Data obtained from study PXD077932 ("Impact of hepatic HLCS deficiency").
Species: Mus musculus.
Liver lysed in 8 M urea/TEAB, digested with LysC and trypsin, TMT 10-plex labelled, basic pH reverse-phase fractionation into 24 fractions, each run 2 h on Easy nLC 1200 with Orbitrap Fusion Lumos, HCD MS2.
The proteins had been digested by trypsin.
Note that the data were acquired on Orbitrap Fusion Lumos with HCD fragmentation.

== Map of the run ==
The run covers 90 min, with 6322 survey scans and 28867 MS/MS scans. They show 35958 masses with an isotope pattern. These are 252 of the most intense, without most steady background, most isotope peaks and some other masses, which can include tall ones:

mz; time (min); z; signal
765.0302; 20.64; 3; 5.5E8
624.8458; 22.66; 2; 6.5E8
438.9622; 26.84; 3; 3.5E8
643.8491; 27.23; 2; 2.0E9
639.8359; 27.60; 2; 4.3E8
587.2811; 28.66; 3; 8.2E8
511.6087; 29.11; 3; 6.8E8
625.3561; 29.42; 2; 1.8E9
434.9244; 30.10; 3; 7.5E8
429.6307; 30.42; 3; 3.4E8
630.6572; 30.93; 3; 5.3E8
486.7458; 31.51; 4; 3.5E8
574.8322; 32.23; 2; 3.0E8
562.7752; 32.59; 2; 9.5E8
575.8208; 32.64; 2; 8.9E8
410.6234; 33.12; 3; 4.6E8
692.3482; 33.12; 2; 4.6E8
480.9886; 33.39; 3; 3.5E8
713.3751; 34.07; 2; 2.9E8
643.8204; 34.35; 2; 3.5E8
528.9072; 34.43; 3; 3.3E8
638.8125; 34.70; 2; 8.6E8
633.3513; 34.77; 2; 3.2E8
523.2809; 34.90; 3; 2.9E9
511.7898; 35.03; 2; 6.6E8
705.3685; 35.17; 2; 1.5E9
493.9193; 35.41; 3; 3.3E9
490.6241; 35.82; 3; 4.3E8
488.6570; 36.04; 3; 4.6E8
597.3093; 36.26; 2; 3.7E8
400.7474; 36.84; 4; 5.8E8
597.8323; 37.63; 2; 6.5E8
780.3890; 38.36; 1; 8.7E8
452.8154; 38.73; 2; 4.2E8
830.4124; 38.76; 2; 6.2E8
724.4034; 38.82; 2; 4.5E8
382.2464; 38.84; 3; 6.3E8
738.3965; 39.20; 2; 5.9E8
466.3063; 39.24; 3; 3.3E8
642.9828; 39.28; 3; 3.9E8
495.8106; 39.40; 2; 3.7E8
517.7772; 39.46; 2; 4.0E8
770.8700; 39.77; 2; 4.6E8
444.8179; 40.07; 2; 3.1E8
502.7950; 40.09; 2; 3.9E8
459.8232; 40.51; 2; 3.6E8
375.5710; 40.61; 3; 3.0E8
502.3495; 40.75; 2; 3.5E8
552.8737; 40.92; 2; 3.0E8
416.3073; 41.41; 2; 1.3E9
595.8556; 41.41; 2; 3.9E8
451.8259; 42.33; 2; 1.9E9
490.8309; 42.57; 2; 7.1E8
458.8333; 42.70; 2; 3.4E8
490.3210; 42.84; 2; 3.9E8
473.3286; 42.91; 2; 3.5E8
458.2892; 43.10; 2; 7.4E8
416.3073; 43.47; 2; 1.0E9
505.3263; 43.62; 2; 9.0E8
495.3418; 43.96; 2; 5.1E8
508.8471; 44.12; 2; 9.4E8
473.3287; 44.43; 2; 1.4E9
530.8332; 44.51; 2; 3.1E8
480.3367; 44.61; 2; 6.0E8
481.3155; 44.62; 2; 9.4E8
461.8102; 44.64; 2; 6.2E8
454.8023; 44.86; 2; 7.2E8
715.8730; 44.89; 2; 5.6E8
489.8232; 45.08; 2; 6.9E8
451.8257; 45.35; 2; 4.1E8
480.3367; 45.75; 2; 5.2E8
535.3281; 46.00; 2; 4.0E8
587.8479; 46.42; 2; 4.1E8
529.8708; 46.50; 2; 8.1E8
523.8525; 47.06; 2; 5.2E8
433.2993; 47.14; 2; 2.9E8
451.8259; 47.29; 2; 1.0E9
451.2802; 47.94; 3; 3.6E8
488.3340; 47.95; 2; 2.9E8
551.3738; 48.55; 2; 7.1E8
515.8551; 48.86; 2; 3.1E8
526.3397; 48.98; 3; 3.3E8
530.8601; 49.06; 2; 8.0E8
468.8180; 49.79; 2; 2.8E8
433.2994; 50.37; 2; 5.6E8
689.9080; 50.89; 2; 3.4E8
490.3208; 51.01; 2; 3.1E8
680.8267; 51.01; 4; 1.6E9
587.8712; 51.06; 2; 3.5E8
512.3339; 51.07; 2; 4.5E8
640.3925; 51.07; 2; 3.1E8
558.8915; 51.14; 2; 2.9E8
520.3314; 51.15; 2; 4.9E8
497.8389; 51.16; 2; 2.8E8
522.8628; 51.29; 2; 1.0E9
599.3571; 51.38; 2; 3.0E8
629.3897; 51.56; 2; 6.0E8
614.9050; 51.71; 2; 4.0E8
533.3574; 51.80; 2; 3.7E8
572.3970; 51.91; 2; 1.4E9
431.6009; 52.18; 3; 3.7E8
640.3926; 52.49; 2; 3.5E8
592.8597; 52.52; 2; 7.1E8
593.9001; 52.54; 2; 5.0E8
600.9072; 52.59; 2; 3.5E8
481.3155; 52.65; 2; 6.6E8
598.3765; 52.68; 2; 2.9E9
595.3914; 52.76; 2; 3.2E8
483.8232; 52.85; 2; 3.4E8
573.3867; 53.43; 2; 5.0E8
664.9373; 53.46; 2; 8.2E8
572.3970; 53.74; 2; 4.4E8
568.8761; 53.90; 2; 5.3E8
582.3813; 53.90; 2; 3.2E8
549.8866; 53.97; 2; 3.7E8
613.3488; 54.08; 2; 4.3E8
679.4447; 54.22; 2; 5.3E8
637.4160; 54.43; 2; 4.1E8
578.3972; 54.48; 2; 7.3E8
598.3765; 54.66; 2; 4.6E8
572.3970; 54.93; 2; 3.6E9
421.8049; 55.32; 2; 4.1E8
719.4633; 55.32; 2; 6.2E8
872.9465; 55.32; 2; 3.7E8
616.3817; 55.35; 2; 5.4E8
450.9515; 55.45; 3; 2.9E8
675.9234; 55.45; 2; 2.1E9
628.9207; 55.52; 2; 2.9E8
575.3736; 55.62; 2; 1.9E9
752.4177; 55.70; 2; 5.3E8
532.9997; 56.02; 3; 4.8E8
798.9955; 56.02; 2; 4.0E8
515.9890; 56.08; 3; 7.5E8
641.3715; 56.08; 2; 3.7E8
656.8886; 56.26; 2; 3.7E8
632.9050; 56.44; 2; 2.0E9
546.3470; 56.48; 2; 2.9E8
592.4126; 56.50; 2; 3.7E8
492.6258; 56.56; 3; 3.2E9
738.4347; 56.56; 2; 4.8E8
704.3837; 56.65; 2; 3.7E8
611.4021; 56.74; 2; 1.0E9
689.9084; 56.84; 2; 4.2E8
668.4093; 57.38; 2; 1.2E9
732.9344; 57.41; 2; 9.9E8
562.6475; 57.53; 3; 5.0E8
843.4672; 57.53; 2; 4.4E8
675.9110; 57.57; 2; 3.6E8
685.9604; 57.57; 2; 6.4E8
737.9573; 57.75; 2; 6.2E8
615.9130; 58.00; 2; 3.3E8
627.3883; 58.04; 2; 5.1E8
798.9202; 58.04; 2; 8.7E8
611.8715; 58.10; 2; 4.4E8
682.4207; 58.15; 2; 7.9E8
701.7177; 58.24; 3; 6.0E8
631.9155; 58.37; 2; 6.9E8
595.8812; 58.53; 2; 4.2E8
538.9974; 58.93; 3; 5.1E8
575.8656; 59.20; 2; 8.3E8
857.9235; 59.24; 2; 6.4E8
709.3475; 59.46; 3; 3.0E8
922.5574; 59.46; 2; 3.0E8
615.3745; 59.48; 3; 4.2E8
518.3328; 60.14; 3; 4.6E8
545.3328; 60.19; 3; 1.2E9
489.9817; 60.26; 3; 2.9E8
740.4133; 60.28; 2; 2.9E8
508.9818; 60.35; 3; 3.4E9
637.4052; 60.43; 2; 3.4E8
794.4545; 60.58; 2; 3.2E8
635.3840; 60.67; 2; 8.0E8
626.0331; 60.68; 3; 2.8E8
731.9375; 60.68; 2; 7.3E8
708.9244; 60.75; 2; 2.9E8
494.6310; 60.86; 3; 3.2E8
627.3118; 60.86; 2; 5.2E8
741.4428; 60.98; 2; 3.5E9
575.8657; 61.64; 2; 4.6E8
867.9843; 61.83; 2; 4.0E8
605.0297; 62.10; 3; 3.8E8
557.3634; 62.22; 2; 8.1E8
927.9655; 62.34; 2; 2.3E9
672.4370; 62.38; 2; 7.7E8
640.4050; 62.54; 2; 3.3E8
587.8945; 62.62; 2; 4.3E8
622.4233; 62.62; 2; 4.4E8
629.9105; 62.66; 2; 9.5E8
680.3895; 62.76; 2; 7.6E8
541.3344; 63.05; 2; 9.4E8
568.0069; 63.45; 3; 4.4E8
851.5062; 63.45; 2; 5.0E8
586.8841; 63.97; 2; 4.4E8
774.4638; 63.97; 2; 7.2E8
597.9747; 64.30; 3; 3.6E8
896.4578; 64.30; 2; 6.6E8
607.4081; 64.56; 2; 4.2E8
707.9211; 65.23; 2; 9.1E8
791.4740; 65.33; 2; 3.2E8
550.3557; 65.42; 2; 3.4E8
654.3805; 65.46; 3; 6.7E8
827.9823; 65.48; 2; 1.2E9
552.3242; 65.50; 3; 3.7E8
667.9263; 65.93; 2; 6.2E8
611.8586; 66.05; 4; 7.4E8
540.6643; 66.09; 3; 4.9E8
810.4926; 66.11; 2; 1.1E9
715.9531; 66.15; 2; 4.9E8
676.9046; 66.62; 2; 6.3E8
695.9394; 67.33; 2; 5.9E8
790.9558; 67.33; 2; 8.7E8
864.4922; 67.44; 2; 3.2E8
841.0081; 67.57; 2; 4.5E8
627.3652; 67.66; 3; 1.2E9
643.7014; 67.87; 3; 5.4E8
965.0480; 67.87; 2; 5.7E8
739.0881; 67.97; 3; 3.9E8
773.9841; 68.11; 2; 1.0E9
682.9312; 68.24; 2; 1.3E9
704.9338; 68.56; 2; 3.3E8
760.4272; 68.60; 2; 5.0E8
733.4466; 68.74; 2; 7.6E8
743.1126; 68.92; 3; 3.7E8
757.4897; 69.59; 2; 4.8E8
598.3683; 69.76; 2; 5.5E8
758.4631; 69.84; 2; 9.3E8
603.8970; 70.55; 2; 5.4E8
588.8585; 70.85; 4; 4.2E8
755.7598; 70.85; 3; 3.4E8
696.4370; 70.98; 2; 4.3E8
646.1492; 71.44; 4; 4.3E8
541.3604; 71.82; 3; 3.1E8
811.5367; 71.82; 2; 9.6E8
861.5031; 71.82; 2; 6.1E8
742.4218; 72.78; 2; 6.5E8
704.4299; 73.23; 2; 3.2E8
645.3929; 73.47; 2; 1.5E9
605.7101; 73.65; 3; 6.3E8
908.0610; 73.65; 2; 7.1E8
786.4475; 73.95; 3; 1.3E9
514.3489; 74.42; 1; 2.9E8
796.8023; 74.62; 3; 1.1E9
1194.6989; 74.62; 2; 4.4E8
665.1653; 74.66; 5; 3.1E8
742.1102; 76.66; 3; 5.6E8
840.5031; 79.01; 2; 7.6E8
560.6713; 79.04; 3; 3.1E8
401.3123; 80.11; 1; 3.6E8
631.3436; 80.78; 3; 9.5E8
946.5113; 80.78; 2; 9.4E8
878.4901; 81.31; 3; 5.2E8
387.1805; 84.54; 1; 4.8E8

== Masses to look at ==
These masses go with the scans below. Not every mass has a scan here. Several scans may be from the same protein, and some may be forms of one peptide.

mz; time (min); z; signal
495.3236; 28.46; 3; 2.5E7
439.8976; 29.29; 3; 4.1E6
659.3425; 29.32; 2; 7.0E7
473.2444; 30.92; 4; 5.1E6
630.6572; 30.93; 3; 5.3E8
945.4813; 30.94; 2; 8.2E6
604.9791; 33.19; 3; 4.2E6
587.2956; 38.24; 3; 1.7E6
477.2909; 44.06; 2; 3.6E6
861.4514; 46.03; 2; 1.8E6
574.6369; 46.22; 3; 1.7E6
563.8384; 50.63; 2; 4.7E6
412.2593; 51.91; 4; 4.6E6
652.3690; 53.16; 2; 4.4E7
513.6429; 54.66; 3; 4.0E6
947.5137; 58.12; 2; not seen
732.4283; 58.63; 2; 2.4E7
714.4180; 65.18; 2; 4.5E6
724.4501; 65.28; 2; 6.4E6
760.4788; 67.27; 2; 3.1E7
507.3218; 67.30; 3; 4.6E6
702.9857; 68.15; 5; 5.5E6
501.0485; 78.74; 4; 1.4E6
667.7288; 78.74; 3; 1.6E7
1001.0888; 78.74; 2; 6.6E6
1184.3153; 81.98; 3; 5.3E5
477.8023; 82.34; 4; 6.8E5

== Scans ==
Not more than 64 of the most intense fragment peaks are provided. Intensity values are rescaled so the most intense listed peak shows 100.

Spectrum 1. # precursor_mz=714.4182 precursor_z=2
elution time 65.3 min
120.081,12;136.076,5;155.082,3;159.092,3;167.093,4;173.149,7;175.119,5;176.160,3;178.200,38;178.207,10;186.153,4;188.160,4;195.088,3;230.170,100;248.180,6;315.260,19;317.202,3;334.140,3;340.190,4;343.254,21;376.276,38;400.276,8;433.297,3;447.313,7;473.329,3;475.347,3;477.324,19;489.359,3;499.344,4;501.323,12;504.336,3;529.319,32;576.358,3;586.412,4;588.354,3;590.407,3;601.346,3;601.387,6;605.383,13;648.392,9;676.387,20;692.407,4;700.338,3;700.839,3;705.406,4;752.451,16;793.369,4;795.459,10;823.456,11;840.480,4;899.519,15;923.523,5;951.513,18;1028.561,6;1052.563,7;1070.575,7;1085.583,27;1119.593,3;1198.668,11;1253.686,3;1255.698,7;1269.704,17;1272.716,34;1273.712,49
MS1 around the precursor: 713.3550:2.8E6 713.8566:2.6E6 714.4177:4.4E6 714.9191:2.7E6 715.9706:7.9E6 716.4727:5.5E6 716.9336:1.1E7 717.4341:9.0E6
Sequence: [+229.1629]-LGEFFQTK[+229.1629] (confidence 99%)
Interpreted peaks: imm F = 120.081; intact tag = 230.170; a1 = 315.260; int. GEF = 334.140; b1 = 343.254; y1 = 376.276; b2 = 400.276; y2 = 477.324; a3 = 501.323; b3 = 529.319; y3-NH3 = 588.354; y3 = 605.383; a4 = 648.392; b4 = 676.387; y4 = 752.451; a5 = 795.459; b5 = 823.456; y5 = 899.519; a6 = 923.523; b6 = 951.513; y6 = 1028.561; b7 = 1052.563; y7 = 1085.583

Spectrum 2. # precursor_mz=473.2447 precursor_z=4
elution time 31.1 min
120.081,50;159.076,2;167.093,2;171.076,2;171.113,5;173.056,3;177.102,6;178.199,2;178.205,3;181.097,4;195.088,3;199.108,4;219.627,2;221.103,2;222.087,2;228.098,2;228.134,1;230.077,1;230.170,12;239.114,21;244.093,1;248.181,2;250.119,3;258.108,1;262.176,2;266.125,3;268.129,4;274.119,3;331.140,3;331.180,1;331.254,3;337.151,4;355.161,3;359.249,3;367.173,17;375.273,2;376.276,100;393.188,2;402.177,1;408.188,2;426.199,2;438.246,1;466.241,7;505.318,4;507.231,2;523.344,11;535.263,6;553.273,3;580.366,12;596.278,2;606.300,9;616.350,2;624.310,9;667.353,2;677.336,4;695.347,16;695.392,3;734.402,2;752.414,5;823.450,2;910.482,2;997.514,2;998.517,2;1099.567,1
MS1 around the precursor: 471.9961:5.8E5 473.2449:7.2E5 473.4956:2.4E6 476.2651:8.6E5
Sequence: THQVSAAPTSSAGDGFK[+229.1629] (confidence 99%)
Interpreted peaks: imm F = 120.081; int. SA = 159.076; int. PT-CO = 171.113; int. GD = 173.056; int. PT-H2O = 181.097; int. PT = 199.108; b2-H2O = 221.103; int. QV = 228.134; int. GDG = 230.077; intact tag = 230.170; b2 = 239.114; int. AGD = 244.093; y2++ = 262.176; int. HQ = 266.125; y1-NH3 = 359.249; b3 = 367.173; y1 = 376.276; a4 = 438.246; b4 = 466.241; y2 = 523.344; b5-H2O = 535.263; b5 = 553.273; y3 = 580.366; b6-H2O = 606.300; b6 = 624.310; a7 = 667.353; b7-H2O = 677.336; b7 = 695.347; y4 = 695.392; y5-H2O = 734.402; y5 = 752.414; y6 = 823.450; y7 = 910.482; y8 = 997.514; y8 13C = 998.517

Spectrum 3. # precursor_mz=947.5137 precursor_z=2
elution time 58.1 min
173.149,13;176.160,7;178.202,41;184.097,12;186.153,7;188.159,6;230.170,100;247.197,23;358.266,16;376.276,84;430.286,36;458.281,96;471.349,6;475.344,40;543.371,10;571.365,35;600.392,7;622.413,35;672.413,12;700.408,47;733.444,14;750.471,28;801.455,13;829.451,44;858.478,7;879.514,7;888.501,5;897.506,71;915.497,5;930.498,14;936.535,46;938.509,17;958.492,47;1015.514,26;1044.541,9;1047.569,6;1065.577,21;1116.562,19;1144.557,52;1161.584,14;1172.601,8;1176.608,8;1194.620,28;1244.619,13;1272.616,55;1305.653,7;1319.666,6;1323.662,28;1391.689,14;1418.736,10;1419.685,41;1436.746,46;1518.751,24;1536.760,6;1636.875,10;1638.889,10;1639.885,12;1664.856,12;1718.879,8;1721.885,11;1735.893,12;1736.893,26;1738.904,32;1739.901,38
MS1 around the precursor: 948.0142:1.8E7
Sequence: [+229.1629]-K[+100.0160]LEEEGEQFVK[+229.1629] (confidence 90%)
Interpreted peaks: intact tag = 230.170; y1-H2O = 358.266; y1 = 376.276; a1 = 430.286; b1 = 458.281; y2 = 475.344; a2 = 543.371; b2 = 571.365; y3 = 622.413; a3 = 672.413; b3 = 700.408; y4-NH3 = 733.444; y4 = 750.471; a4 = 801.455; b4 = 829.451; y5 = 879.514; a5 = 930.498; y6 = 936.535; prec-H2O++ = 938.509; b5 = 958.492; b6 = 1015.514; y7-H2O = 1047.569; y7 = 1065.577; a7 = 1116.562; b7 = 1144.557; y8-H2O = 1176.608; y8 = 1194.620; a8 = 1244.619; b8 = 1272.616; y9-H2O = 1305.653; y9 = 1323.662; a9 = 1391.689; y10-H2O = 1418.736; b9 = 1419.685; y10 = 1436.746; b10 = 1518.751

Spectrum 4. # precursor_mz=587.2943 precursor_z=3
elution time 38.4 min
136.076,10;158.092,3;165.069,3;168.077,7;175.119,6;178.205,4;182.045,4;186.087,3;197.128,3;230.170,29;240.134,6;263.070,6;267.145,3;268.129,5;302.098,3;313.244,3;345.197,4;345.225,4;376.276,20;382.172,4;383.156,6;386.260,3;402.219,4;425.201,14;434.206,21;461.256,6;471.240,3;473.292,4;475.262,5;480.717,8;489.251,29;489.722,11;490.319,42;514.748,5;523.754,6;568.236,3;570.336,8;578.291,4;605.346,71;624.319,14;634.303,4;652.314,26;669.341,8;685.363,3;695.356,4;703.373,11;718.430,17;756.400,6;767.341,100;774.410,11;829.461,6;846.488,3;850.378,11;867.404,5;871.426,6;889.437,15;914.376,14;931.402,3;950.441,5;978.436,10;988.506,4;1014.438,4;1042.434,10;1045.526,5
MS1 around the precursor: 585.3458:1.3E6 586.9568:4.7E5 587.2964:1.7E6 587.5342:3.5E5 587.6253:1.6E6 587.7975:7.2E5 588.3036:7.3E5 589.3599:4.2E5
Sequence: [+229.1629]-DGSYDM[+15.9949]QIDNK[+229.1629] (confidence 90%)
Interpreted peaks: imm Y = 136.076; intact tag = 230.170; int. DM[+15.9949] = 263.070; b1 = 345.197; y1 = 376.276; b2 = 402.219; a3 = 461.256; b3-H2O = 471.240; y2-NH3 = 473.292; b3 = 489.251; y2 = 490.319; y3 = 605.346; a4 = 624.319; b4-H2O = 634.303; b4 = 652.314; y4 = 718.430; b5 = 767.341; y5-NH3 = 829.461; y5 = 846.488; b6-CH4SO = 850.378; b6 = 914.376; b7-CH4SO = 978.436; a7 = 1014.438; b7 = 1042.434

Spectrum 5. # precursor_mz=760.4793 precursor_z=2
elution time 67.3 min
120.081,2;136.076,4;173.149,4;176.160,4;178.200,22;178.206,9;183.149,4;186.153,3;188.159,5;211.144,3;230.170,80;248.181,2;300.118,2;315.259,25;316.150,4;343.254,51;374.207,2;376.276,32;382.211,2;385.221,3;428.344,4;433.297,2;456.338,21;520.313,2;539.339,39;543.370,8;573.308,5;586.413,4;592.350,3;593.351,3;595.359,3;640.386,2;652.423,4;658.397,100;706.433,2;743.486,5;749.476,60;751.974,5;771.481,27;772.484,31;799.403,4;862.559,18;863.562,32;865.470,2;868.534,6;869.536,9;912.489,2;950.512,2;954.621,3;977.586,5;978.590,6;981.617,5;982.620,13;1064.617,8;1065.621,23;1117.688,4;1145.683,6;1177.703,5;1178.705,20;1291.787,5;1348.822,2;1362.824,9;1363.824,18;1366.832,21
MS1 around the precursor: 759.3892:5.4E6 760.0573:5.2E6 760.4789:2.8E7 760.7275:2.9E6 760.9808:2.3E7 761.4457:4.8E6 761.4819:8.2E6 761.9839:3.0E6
Sequence: [+229.1629]-LISDLPIYK[+229.1629] (confidence 90%); else [+229.1629]-LISDLPLYK[+229.1629] (confidence 10%)
Interpreted peaks (first sequence): imm Y = 136.076; int. LP-CO = 183.149; int. LP = 211.144; intact tag = 230.170; a1 = 315.259; int. ISD = 316.150; b1 = 343.254; int. PIY = 374.207; y1 = 376.276; a2 = 428.344; b2 = 456.338; y2 = 539.339; b3 = 543.370; b4-H2O = 640.386; y3 = 652.423; b4 = 658.397; a5 = 743.486; y4 = 749.476; b5 = 771.481; y5 = 862.559; b6 = 868.534; y6 = 977.586; y6 13C = 978.590; b7 = 981.617; y7 = 1064.617; y8 = 1177.703

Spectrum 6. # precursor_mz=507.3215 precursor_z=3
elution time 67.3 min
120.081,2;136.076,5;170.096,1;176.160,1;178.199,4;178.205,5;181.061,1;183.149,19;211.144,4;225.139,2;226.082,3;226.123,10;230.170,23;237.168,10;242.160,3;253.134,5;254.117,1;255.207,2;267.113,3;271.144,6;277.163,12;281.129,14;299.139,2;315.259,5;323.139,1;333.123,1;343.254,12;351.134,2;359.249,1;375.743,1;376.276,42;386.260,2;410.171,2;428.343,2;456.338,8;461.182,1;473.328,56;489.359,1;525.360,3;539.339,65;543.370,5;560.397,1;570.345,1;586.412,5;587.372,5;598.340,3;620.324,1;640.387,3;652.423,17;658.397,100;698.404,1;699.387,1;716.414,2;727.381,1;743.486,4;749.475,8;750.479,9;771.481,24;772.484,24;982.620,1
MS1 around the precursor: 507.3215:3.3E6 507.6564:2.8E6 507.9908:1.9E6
The same neutral mass as scan 5, at another charge and at about the same time. The peaks in common include that scan's b2, b3, b4, b5, y1, y2, y3 and y4.
Sequence: [+229.1629]-LISDLPIYK[+229.1629] (confidence 90%); else [+229.1629]-LISDLPLYK[+229.1629] (confidence 10%)
Interpreted peaks (first sequence): imm Y = 136.076; int. LP-CO = 183.149; int. LP = 211.144; intact tag = 230.170; a1 = 315.259; b1 = 343.254; y1-NH3 = 359.249; y1 = 376.276; a2 = 428.343; b2 = 456.338; b3-H2O = 525.360; y2 = 539.339; b3 = 543.370; b4-H2O = 640.387; y3 = 652.423; b4 = 658.397; a5 = 743.486; y4 = 749.475; b5 = 771.481; b5 13C = 772.484

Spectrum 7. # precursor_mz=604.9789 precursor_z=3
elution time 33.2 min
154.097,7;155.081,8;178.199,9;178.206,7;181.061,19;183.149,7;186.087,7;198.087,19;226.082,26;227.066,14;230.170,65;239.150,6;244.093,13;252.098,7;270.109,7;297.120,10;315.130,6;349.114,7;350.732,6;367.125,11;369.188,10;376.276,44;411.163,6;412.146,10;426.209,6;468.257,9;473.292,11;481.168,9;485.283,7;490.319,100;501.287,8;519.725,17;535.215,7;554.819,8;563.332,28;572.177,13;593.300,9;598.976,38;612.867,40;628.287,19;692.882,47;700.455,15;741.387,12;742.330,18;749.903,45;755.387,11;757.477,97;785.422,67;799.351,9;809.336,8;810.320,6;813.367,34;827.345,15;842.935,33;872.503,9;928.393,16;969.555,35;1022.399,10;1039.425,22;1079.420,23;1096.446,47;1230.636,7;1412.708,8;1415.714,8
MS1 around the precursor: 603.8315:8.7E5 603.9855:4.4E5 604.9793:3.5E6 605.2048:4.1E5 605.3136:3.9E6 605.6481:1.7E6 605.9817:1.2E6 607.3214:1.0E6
Sequence: no confident match

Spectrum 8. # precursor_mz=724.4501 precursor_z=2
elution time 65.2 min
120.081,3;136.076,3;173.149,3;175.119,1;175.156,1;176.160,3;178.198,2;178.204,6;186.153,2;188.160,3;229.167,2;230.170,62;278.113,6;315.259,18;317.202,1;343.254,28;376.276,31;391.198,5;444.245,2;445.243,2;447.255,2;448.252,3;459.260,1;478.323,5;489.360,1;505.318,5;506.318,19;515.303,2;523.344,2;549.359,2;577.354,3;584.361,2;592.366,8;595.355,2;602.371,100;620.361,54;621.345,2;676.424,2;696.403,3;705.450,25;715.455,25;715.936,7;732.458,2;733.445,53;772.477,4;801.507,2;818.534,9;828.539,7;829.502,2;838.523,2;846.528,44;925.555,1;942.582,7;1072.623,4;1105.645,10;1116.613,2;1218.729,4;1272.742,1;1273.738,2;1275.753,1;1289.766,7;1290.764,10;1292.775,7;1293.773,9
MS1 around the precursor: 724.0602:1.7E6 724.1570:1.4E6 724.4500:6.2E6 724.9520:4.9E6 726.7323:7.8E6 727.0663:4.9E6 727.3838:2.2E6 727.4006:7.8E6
Sequence: [+229.1629]-LYNLLPEK[+229.1629] (confidence 99%)
Interpreted peaks: imm Y = 136.076; intact tag = 230.170; int. YN = 278.113; a1 = 315.259; b1 = 343.254; y1 = 376.276; int. YNL = 391.198; a2 = 478.323; y2 = 505.318; b2 = 506.318; y3-H2O = 584.361; a3 = 592.366; y3 = 602.371; b3 = 620.361; a4 = 705.450; y4 = 715.455; prec-NH3++ = 715.936; b4 = 733.445; a5 = 818.534; y5 = 828.539; b5-NH3 = 829.502; b5 = 846.528; y6 = 942.582; b7 = 1072.623; y7 = 1105.645

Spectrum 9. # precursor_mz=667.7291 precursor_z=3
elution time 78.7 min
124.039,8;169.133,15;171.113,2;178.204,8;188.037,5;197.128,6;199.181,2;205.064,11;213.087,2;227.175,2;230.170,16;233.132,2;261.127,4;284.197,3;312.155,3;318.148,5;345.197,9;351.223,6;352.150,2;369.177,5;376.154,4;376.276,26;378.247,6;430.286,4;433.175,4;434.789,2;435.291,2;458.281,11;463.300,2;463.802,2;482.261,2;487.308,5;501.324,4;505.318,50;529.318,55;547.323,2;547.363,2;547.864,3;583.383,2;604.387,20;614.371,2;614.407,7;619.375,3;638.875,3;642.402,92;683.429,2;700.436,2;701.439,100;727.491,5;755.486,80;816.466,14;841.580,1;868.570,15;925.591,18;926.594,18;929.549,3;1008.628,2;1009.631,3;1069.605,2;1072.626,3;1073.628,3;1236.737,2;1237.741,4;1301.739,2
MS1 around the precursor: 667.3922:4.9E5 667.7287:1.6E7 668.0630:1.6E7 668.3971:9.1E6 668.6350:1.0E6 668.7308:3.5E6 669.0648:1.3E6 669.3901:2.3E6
Sequence: [+229.1629]-DLAILLGM[+15.9949]LDPVEK[+229.1629] (confidence 99%)
Interpreted peaks: int. PV-CO = 169.133; int. LG = 171.113; int. PV = 197.128; int. IL-CO = 199.181; int. GM[+15.9949] = 205.064; int. DP = 213.087; int. IL = 227.175; intact tag = 230.170; int. M[+15.9949]L-CO = 233.132; int. M[+15.9949]L = 261.127; int. LLG = 284.197; int. DPV = 312.155; int. LGM[+15.9949] = 318.148; b1 = 345.197; y4++ = 351.223; int. M[+15.9949]LD = 376.154; y1 = 376.276; a2 = 430.286; int. GM[+15.9949]LD = 433.175; b2 = 458.281; y2-H2O = 487.308; a3 = 501.324; y2 = 505.318; b3 = 529.318; y3 = 604.387; a4 = 614.407; b4 = 642.402; y4-H2O = 683.429; y4 = 701.439; a5 = 727.491; b5 = 755.486; y5 = 816.466; b6 = 868.570; b7 = 925.591; b7 13C = 926.594; y6 = 929.549; b8-CH4SO = 1008.628; y8-CH4SO = 1069.605; b8 = 1072.626; b8 13C = 1073.628; b10-CH4SO = 1236.737

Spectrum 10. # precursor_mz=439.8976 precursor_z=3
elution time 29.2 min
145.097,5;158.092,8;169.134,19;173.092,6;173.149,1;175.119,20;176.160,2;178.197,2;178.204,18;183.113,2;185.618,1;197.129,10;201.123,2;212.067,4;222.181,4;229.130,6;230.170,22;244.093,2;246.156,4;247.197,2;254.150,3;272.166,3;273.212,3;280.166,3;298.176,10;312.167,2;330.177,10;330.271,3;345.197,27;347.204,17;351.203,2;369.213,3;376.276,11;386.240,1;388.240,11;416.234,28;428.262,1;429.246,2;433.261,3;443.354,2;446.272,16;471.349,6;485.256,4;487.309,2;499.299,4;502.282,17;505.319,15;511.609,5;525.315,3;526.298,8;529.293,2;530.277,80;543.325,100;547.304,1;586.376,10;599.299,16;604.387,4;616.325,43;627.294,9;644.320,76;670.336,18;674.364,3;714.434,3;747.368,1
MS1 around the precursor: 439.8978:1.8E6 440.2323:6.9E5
Sequence: [+229.1629]-DANNMPVTAR (confidence 99%)
Interpreted peaks: int. TA-CO = 145.097; y1-NH3 = 158.092; int. PV-CO = 169.134; int. TA = 173.092; y1 = 175.119; int. VT-H2O = 183.113; int. PV = 197.129; int. VT = 201.123; y2-NH3 = 229.130; intact tag = 230.170; y2 = 246.156; y5++ = 272.166; int. PVT-H2O = 280.166; int. PVT = 298.176; y3-NH3 = 330.177; b1 = 345.197; y3 = 347.204; int. PVTA = 369.213; a2 = 388.240; b2 = 416.234; y4-H2O = 428.262; y4-NH3 = 429.246; y4 = 446.272; a3 = 502.282; y5-H2O = 525.315; y5-NH3 = 526.298; b3 = 530.277; y5 = 543.325; a4 = 616.325; b4-NH3 = 627.294; b4 = 644.320; y6 = 674.364

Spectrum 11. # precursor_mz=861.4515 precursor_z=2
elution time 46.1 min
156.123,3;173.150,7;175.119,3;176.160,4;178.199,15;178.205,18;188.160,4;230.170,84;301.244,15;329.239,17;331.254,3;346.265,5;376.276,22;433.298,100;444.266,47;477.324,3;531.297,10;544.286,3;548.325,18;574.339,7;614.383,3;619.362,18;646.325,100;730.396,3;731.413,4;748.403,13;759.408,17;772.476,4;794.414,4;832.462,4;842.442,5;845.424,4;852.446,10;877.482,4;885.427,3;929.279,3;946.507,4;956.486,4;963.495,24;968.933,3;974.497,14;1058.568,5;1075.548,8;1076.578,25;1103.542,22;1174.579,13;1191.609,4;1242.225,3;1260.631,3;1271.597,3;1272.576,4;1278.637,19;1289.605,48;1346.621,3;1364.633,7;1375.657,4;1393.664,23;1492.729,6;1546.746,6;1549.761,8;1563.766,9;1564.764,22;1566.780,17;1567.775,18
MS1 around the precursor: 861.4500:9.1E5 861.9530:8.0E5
Sequence: [+229.1629]-VDSDITNEADGK[+229.1629] (confidence 99%)
Interpreted peaks: intact tag = 230.170; a1 = 301.244; b1 = 329.239; y1 = 376.276; y2 = 433.298; b2 = 444.266; b3 = 531.297; y3 = 548.325; y4 = 619.362; b4 = 646.325; y5-H2O = 730.396; a5 = 731.413; y5 = 748.403; b5 = 759.408; b6-H2O = 842.442; y6-NH3 = 845.424; prec-H2O++ = 852.446; a7 = 946.507; b7-H2O = 956.486; y7 = 963.495; b7 = 974.497; y8-H2O = 1058.568; a8 = 1075.548; y8 = 1076.578; b8 = 1103.542; b9 = 1174.579; y9 = 1191.609; y10-H2O = 1260.631; b10-H2O = 1271.597; b10-NH3 = 1272.576; y10 = 1278.637; b10 = 1289.605; b11 = 1346.621; y11-H2O = 1375.657; y11 = 1393.664

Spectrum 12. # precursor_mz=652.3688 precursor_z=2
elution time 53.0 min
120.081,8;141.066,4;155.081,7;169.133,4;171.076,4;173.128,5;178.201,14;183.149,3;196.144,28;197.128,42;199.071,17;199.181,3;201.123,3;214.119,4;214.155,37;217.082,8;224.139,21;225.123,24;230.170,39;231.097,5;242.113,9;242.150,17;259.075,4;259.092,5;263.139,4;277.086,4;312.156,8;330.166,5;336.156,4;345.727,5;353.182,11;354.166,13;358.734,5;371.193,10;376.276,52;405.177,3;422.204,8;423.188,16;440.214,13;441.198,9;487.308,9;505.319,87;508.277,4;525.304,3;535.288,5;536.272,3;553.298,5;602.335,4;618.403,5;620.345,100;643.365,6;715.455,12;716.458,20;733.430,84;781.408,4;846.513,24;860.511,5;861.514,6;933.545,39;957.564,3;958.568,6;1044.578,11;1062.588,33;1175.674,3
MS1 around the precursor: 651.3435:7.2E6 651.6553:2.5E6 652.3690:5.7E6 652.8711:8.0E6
Sequence: QLESLIDEK[+229.1629] (confidence 99%)
Interpreted peaks: int. SL-CO = 173.128; int. ES-H2O = 199.071; int. SL = 201.123; a2 = 214.155; int. ES = 217.082; b2-H2O = 224.139; b2-NH3 = 225.123; intact tag = 230.170; b2 = 242.150; int. LES-H2O = 312.156; int. LES = 330.166; b3-H2O = 353.182; b3-NH3 = 354.166; b3 = 371.193; y1 = 376.276; b4-H2O = 440.214; b4-NH3 = 441.198; y2-H2O = 487.308; y2 = 505.319; b5-H2O = 553.298; y3-H2O = 602.335; y3 = 620.345; prec-H2O++ = 643.365; y4 = 733.430; b7-H2O = 781.408; y5 = 846.513; y6 = 933.545; y7-H2O = 1044.578; y7 = 1062.588; y8 = 1175.674

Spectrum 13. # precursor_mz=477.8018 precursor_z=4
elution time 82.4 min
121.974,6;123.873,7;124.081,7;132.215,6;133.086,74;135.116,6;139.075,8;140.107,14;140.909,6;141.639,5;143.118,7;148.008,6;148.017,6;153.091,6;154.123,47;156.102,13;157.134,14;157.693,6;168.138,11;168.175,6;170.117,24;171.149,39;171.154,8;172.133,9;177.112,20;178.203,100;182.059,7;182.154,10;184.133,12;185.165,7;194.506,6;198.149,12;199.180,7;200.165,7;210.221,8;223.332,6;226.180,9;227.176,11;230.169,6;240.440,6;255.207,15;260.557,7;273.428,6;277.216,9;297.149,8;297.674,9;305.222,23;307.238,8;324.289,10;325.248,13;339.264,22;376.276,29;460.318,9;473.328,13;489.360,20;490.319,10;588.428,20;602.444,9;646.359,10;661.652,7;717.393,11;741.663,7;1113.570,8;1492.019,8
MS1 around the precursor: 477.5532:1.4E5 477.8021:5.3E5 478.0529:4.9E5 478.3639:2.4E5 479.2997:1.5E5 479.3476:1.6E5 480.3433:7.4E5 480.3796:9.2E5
Sequence: no confident match

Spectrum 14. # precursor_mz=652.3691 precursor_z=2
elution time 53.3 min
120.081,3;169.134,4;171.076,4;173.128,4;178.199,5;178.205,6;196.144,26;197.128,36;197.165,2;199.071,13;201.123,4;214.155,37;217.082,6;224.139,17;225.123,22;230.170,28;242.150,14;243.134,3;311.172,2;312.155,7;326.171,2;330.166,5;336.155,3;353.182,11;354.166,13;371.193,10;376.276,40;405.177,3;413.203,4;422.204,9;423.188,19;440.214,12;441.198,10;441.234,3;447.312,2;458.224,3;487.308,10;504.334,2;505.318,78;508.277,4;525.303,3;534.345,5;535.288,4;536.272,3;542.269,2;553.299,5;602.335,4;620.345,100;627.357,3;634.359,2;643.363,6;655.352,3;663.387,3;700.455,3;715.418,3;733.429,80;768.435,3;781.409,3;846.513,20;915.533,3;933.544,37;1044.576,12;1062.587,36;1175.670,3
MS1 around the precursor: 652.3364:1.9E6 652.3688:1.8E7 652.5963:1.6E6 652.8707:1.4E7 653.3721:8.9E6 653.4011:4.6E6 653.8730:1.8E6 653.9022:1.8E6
Same precursor as scan 12 and at about the same time. The peaks in common include scan 12's y1, y2, y3, y4, y5, y6, y7 and y8.
Sequence: QLESLIDEK[+229.1629] (confidence 99%)
Interpreted peaks: int. SL-CO = 173.128; int. ES-H2O = 199.071; int. SL = 201.123; a2 = 214.155; int. ES = 217.082; b2-H2O = 224.139; b2-NH3 = 225.123; intact tag = 230.170; b2 = 242.150; int. LE = 243.134; int. LES-H2O = 312.155; int. LES = 330.166; b3-H2O = 353.182; b3-NH3 = 354.166; b3 = 371.193; y1 = 376.276; b4-H2O = 440.214; b4-NH3 = 441.198; b4 = 458.224; y2-H2O = 487.308; y2 = 505.318; b5-H2O = 553.299; y3-H2O = 602.335; y3 = 620.345; prec-H2O++ = 643.363; y4-H2O = 715.418; y4 = 733.429; b7-H2O = 781.409; y5 = 846.513; y6-H2O = 915.533; y6 = 933.544; y7-H2O = 1044.576; y7 = 1062.587; y8 = 1175.670

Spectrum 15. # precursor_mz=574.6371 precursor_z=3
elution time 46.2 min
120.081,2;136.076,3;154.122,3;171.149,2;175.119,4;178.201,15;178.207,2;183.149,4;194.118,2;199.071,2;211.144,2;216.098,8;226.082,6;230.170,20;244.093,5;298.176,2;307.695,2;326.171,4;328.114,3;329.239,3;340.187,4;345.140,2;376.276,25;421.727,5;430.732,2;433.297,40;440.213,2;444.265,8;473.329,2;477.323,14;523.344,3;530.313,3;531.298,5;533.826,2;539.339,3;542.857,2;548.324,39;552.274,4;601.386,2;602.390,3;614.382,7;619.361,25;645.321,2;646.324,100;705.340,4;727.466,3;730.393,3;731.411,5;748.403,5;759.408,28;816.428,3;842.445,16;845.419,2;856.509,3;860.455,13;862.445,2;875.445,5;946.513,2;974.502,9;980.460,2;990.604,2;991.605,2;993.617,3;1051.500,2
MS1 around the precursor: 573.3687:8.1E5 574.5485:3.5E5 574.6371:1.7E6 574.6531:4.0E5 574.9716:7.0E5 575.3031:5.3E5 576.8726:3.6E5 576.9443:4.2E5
Same neutral mass as scan 11, at another charge and at about the same time. The peaks in common include that scan's b4, b5, b7, y1, y2, y3, y4 and y5.
Sequence: [+229.1629]-VDSDITNEADGK[+229.1629] (confidence 99%)
Interpreted peaks: int. TN = 216.098; int. NE-H2O = 226.082; intact tag = 230.170; int. NE = 244.093; b1 = 329.239; int. TNE = 345.140; y1 = 376.276; y2 = 433.297; b2 = 444.265; y3-H2O = 530.313; b3 = 531.298; y3 = 548.324; y4 = 619.361; b4 = 646.324; y5-H2O = 730.393; a5 = 731.411; y5 = 748.403; b5 = 759.408; b6-H2O = 842.445; y6-NH3 = 845.419; b6 = 860.455; y6 = 862.445; b7 = 974.502

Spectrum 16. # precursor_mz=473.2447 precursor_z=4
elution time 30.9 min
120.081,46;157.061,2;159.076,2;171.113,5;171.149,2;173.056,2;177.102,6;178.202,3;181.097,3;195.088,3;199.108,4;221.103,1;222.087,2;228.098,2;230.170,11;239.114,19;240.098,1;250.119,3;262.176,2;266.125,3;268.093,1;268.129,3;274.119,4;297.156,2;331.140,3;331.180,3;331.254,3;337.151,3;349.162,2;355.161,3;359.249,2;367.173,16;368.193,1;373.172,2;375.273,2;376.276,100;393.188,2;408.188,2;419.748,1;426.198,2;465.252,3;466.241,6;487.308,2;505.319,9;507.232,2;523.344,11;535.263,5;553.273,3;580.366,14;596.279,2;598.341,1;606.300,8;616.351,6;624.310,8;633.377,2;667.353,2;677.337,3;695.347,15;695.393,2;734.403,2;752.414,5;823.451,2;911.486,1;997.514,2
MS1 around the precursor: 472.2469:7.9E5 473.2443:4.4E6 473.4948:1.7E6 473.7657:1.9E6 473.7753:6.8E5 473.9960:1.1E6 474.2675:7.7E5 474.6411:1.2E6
Same precursor as scan 2 and at about the same time. Recurring here: scan 2's y1, y2, y2++, y3, y4, y5, y6 and y8.
Sequence: THQVSAAPTSSAGDGFK[+229.1629] (confidence 99%)
Interpreted peaks: imm F = 120.081; int. SA = 159.076; int. PT-CO = 171.113; int. GD = 173.056; int. PT-H2O = 181.097; int. PT = 199.108; b2-H2O = 221.103; intact tag = 230.170; b2 = 239.114; y2++ = 262.176; int. HQ = 266.125; b3-H2O = 349.162; y1-NH3 = 359.249; b3 = 367.173; int. PTSS = 373.172; y1 = 376.276; b4 = 466.241; y2 = 523.344; b5-H2O = 535.263; b5 = 553.273; y3 = 580.366; b6-H2O = 606.300; b6 = 624.310; a7 = 667.353; b7-H2O = 677.337; b7 = 695.347; y4 = 695.393; y5-H2O = 734.403; y5 = 752.414; y6 = 823.451; y8 = 997.514

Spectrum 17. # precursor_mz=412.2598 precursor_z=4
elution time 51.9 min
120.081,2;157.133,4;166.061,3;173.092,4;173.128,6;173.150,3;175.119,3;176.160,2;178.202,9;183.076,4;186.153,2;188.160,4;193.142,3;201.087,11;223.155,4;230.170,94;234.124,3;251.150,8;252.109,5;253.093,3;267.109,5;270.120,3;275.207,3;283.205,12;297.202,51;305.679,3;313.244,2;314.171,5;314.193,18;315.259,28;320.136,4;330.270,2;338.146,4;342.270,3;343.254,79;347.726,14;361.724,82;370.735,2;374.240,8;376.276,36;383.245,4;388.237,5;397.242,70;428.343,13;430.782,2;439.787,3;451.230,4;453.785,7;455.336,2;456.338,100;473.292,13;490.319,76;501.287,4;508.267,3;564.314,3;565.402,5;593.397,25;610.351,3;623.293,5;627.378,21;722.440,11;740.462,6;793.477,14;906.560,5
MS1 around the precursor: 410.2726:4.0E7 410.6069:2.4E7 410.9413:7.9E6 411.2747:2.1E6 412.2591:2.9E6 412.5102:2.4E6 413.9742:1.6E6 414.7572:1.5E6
Sequence: [+229.1629]-LLHEALLHNK[+229.1629] (confidence 99%)
Interpreted peaks: int. EA-CO = 173.092; int. EA-H2O = 183.076; int. EA = 201.087; int. LH-CO = 223.155; intact tag = 230.170; int. LH = 251.150; int. HN = 252.109; int. HE = 267.109; b3++ = 297.202; y3-NH3++ = 305.679; int. EAL = 314.171; y3++ = 314.193; a1 = 315.259; int. HEA-H2O = 320.136; int. HEA = 338.146; b1 = 343.254; b4++ = 361.724; y4++ = 370.735; y1 = 376.276; b5-H2O++ = 388.237; b5++ = 397.242; a2 = 428.343; int. LHEA = 451.230; b6++ = 453.785; b2 = 456.338; y2-NH3 = 473.292; y2 = 490.319; a3 = 565.402; b3 = 593.397; y3-NH3 = 610.351; y3 = 627.378; b4 = 722.440; y4 = 740.462; b5 = 793.477; b6 = 906.560

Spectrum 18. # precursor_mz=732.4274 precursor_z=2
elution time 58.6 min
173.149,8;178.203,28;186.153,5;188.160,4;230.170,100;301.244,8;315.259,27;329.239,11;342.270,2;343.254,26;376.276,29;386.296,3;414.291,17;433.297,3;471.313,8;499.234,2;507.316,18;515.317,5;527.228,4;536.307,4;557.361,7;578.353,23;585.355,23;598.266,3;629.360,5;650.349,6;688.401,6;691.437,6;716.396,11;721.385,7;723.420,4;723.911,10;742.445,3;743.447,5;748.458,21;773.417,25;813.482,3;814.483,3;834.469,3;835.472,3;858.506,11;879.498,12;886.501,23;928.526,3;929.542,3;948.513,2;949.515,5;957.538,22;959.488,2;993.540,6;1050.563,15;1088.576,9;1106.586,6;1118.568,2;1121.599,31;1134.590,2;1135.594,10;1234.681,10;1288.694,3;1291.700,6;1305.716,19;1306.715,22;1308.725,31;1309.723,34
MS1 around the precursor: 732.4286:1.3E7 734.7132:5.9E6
Sequence: [+229.1629]-IAGNMGLAMK[+229.1629] (confidence 99%)
Interpreted peaks: intact tag = 230.170; a1 = 315.259; b1 = 343.254; y1 = 376.276; a2 = 386.296; b2 = 414.291; b3 = 471.313; y2 = 507.316; a4 = 557.361; y3 = 578.353; b4 = 585.355; a5 = 688.401; y4 = 691.437; b5 = 716.396; prec-H2O++ = 723.420; prec-NH3++ = 723.911; y5 = 748.458; b6 = 773.417; a7 = 858.506; y6 = 879.498; b7 = 886.501; a8 = 929.542; b8 = 957.538; y7 = 993.540; y8 = 1050.563; b9 = 1088.576; y9 = 1121.599
Probable second peptide in the scan: [+229.1629]-VWNLANC[+57.0215]K[+229.1629], charge 2, m/z 731.92; its peaks: b2 = 515.317; y2 = 536.307; b3 = 629.360; y3 = 650.349; y4 = 721.385; b4 = 742.445; b5 = 813.482; y5 = 834.469; y6 = 948.513; y7 = 1134.590

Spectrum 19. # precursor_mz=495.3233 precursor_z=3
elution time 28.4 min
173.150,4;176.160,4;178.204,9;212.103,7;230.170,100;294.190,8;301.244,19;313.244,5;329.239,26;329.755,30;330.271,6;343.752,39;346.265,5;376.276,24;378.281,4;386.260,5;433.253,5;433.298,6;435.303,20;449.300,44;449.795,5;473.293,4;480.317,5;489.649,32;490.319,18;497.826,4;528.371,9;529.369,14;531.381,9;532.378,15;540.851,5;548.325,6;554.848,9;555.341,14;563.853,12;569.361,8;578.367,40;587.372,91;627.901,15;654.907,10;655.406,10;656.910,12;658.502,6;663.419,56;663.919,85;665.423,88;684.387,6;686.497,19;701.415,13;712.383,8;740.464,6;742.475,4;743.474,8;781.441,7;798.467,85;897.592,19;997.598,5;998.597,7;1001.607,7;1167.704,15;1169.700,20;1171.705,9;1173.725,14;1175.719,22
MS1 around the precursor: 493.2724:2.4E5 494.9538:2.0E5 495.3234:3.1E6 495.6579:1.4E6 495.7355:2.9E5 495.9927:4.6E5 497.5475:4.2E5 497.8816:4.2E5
Sequence: [+229.1629]-VK[+229.1629]PNPNK[+229.1629] (confidence 99%)
Interpreted peaks: int. PN = 212.103; intact tag = 230.170; y3++ = 294.190; a1 = 301.244; b1 = 329.239; b2++ = 343.752; y1 = 376.276; b4++ = 449.300; y2-NH3 = 473.293; prec-NH3+++ = 489.649; y2 = 490.319; b5++ = 497.826; b6++ = 554.848; y3-H2O = 569.361; y6++ = 578.367; y3 = 587.372; a2 = 658.502; y4-NH3 = 684.387; b2 = 686.497; y4 = 701.415; y5-NH3 = 781.441; y5 = 798.467; b4 = 897.592

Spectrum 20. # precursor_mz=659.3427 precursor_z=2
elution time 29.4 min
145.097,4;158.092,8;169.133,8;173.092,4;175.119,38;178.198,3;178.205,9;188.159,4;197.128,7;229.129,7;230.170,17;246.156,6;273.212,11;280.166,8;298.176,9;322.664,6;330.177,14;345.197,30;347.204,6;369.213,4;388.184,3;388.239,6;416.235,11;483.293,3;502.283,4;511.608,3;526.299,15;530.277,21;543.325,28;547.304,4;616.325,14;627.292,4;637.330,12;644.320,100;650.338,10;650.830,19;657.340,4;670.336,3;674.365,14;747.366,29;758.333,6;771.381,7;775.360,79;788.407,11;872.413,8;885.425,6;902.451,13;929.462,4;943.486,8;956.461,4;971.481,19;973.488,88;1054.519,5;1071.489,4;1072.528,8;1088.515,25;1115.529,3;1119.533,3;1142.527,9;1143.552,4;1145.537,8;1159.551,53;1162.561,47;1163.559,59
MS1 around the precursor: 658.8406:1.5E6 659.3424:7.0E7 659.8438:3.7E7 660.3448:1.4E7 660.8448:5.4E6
Same neutral mass as scan 10, in a different charge state and at about the same time. The peaks in common include scan 10's b2, b3, b4, y1, y2, y3, y5 and y6.
Sequence: [+229.1629]-DANNMPVTAR (confidence 99%)
Interpreted peaks: int. TA-CO = 145.097; y1-NH3 = 158.092; int. PV-CO = 169.133; int. TA = 173.092; y1 = 175.119; int. PV = 197.128; y2-NH3 = 229.129; intact tag = 230.170; y2 = 246.156; int. PVT-H2O = 280.166; int. PVT = 298.176; y3-NH3 = 330.177; b1 = 345.197; y3 = 347.204; int. PVTA = 369.213; a2 = 388.239; b2 = 416.235; a3 = 502.283; y5-NH3 = 526.299; b3 = 530.277; y5 = 543.325; a4 = 616.325; b4-NH3 = 627.292; b4 = 644.320; prec-H2O++ = 650.338; prec-NH3++ = 650.830; y6-NH3 = 657.340; y6 = 674.365; a5 = 747.366; b5-NH3 = 758.333; y7-NH3 = 771.381; b5 = 775.360; y7 = 788.407; b6 = 872.413; y8-NH3 = 885.425; y8 = 902.451; a7 = 943.486; y9-NH3 = 956.461; b7 = 971.481; y9 = 973.488; b8-H2O = 1054.519; b8 = 1072.528

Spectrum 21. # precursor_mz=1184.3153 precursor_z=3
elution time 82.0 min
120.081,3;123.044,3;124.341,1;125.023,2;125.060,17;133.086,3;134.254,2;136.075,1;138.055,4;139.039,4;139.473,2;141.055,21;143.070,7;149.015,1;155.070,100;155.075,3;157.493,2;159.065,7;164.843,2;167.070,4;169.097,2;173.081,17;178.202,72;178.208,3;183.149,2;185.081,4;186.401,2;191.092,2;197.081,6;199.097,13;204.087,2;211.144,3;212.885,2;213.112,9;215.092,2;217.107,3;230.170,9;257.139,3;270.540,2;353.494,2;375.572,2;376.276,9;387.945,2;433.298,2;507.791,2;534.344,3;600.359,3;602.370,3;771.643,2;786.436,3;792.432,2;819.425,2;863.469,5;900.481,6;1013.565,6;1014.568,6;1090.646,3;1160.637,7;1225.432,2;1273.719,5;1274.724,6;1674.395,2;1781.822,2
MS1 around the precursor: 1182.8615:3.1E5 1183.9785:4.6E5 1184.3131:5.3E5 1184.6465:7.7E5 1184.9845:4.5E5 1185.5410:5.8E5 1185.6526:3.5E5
Sequence: [+229.1629]-AEGLWNLFLPAVSGLSQVDYALIAEETGK[+229.1629] isolated at M+1 (confidence 90%)
Interpreted peaks: imm F = 120.081; imm Y = 136.075; intact tag = 230.170; y1 = 376.276; y2 = 433.298; y3 = 534.344; b4 = 600.359; b5 = 786.436; y5 = 792.432; y6 = 863.469; b6 = 900.481; b7 = 1013.565; b7 13C = 1014.568; b8 = 1160.637; b9 = 1273.719; b9 13C = 1274.724

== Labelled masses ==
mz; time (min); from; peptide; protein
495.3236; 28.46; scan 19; [+229.1629]-VK[+229.1629]PNPNK[+229.1629]; Tat
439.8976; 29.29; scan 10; [+229.1629]-DANNMPVTAR; a variant or close relative of Prdx6
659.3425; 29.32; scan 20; [+229.1629]-DANNMPVTAR; a variant or close relative of Prdx6
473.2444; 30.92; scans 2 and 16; THQVSAAPTSSAGDGFK[+229.1629]; Scp2
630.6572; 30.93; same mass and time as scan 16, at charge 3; THQVSAAPTSSAGDGFK[+229.1629]; Scp2
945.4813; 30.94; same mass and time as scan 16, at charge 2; THQVSAAPTSSAGDGFK[+229.1629]; Scp2
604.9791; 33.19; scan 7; unknown; -
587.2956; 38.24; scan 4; [+229.1629]-DGSYDM[+15.9949]QIDNK[+229.1629]; Mccc1
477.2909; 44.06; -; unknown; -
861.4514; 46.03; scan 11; [+229.1629]-VDSDITNEADGK[+229.1629]; Iigp1
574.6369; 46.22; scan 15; [+229.1629]-VDSDITNEADGK[+229.1629]; Iigp1
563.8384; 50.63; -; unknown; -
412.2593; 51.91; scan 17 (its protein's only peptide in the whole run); [+229.1629]-LLHEALLHNK[+229.1629]; Abcc3 (rests on one peptide)
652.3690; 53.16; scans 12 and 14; QLESLIDEK[+229.1629]; Tat
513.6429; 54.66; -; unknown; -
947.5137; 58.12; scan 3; [+229.1629]-K[+100.0160]LEEEGEQFVK[+229.1629]; Scp2
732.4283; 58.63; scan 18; [+229.1629]-IAGNMGLAMK[+229.1629]; Scp2
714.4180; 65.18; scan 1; [+229.1629]-LGEFFQTK[+229.1629]; Eftud2
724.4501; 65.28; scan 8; [+229.1629]-LYNLLPEK[+229.1629]; Tat
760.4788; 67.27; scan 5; [+229.1629]-LISDLPIYK[+229.1629]; Iigp1
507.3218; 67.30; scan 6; [+229.1629]-LISDLPIYK[+229.1629]; Iigp1
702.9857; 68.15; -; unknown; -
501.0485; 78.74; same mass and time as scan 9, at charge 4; [+229.1629]-DLAILLGM[+15.9949]LDPVEK[+229.1629]; Prdx6
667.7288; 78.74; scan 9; [+229.1629]-DLAILLGM[+15.9949]LDPVEK[+229.1629]; Prdx6
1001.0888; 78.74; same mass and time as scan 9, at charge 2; [+229.1629]-DLAILLGM[+15.9949]LDPVEK[+229.1629]; Prdx6
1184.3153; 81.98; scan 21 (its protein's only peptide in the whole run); [+229.1629]-AEGLWNLFLPAVSGLSQVDYALIAEETGK[+229.1629] isolated at M+1; Acad11 (rests on one peptide)
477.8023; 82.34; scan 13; unknown; -

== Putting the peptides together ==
- Scans 2, 3, 16 and 18: 3 peptides of Sterol carrier protein 2 (Scp2, P32020). These scans cover residues 416-432, 443-453 and 525-534 of its 547 residues.
- Scans 5, 6, 11 and 15: 2 peptides of Interferon-inducible GTPase 1 (Iigp1, Q9QZ85). These scans cover residues 185-196 and 247-255 of its 413 residues.
- Scans 8, 12, 14 and 19: 3 peptides of Tyrosine aminotransferase (Tat, Q8QZR1). These scans cover residues 65-71, 185-192 and 200-208 of its 454 residues.
- Scans 9, 10 and 20: 2 peptides of Peroxiredoxin-6 (Prdx6, O08709) or of its close relatives.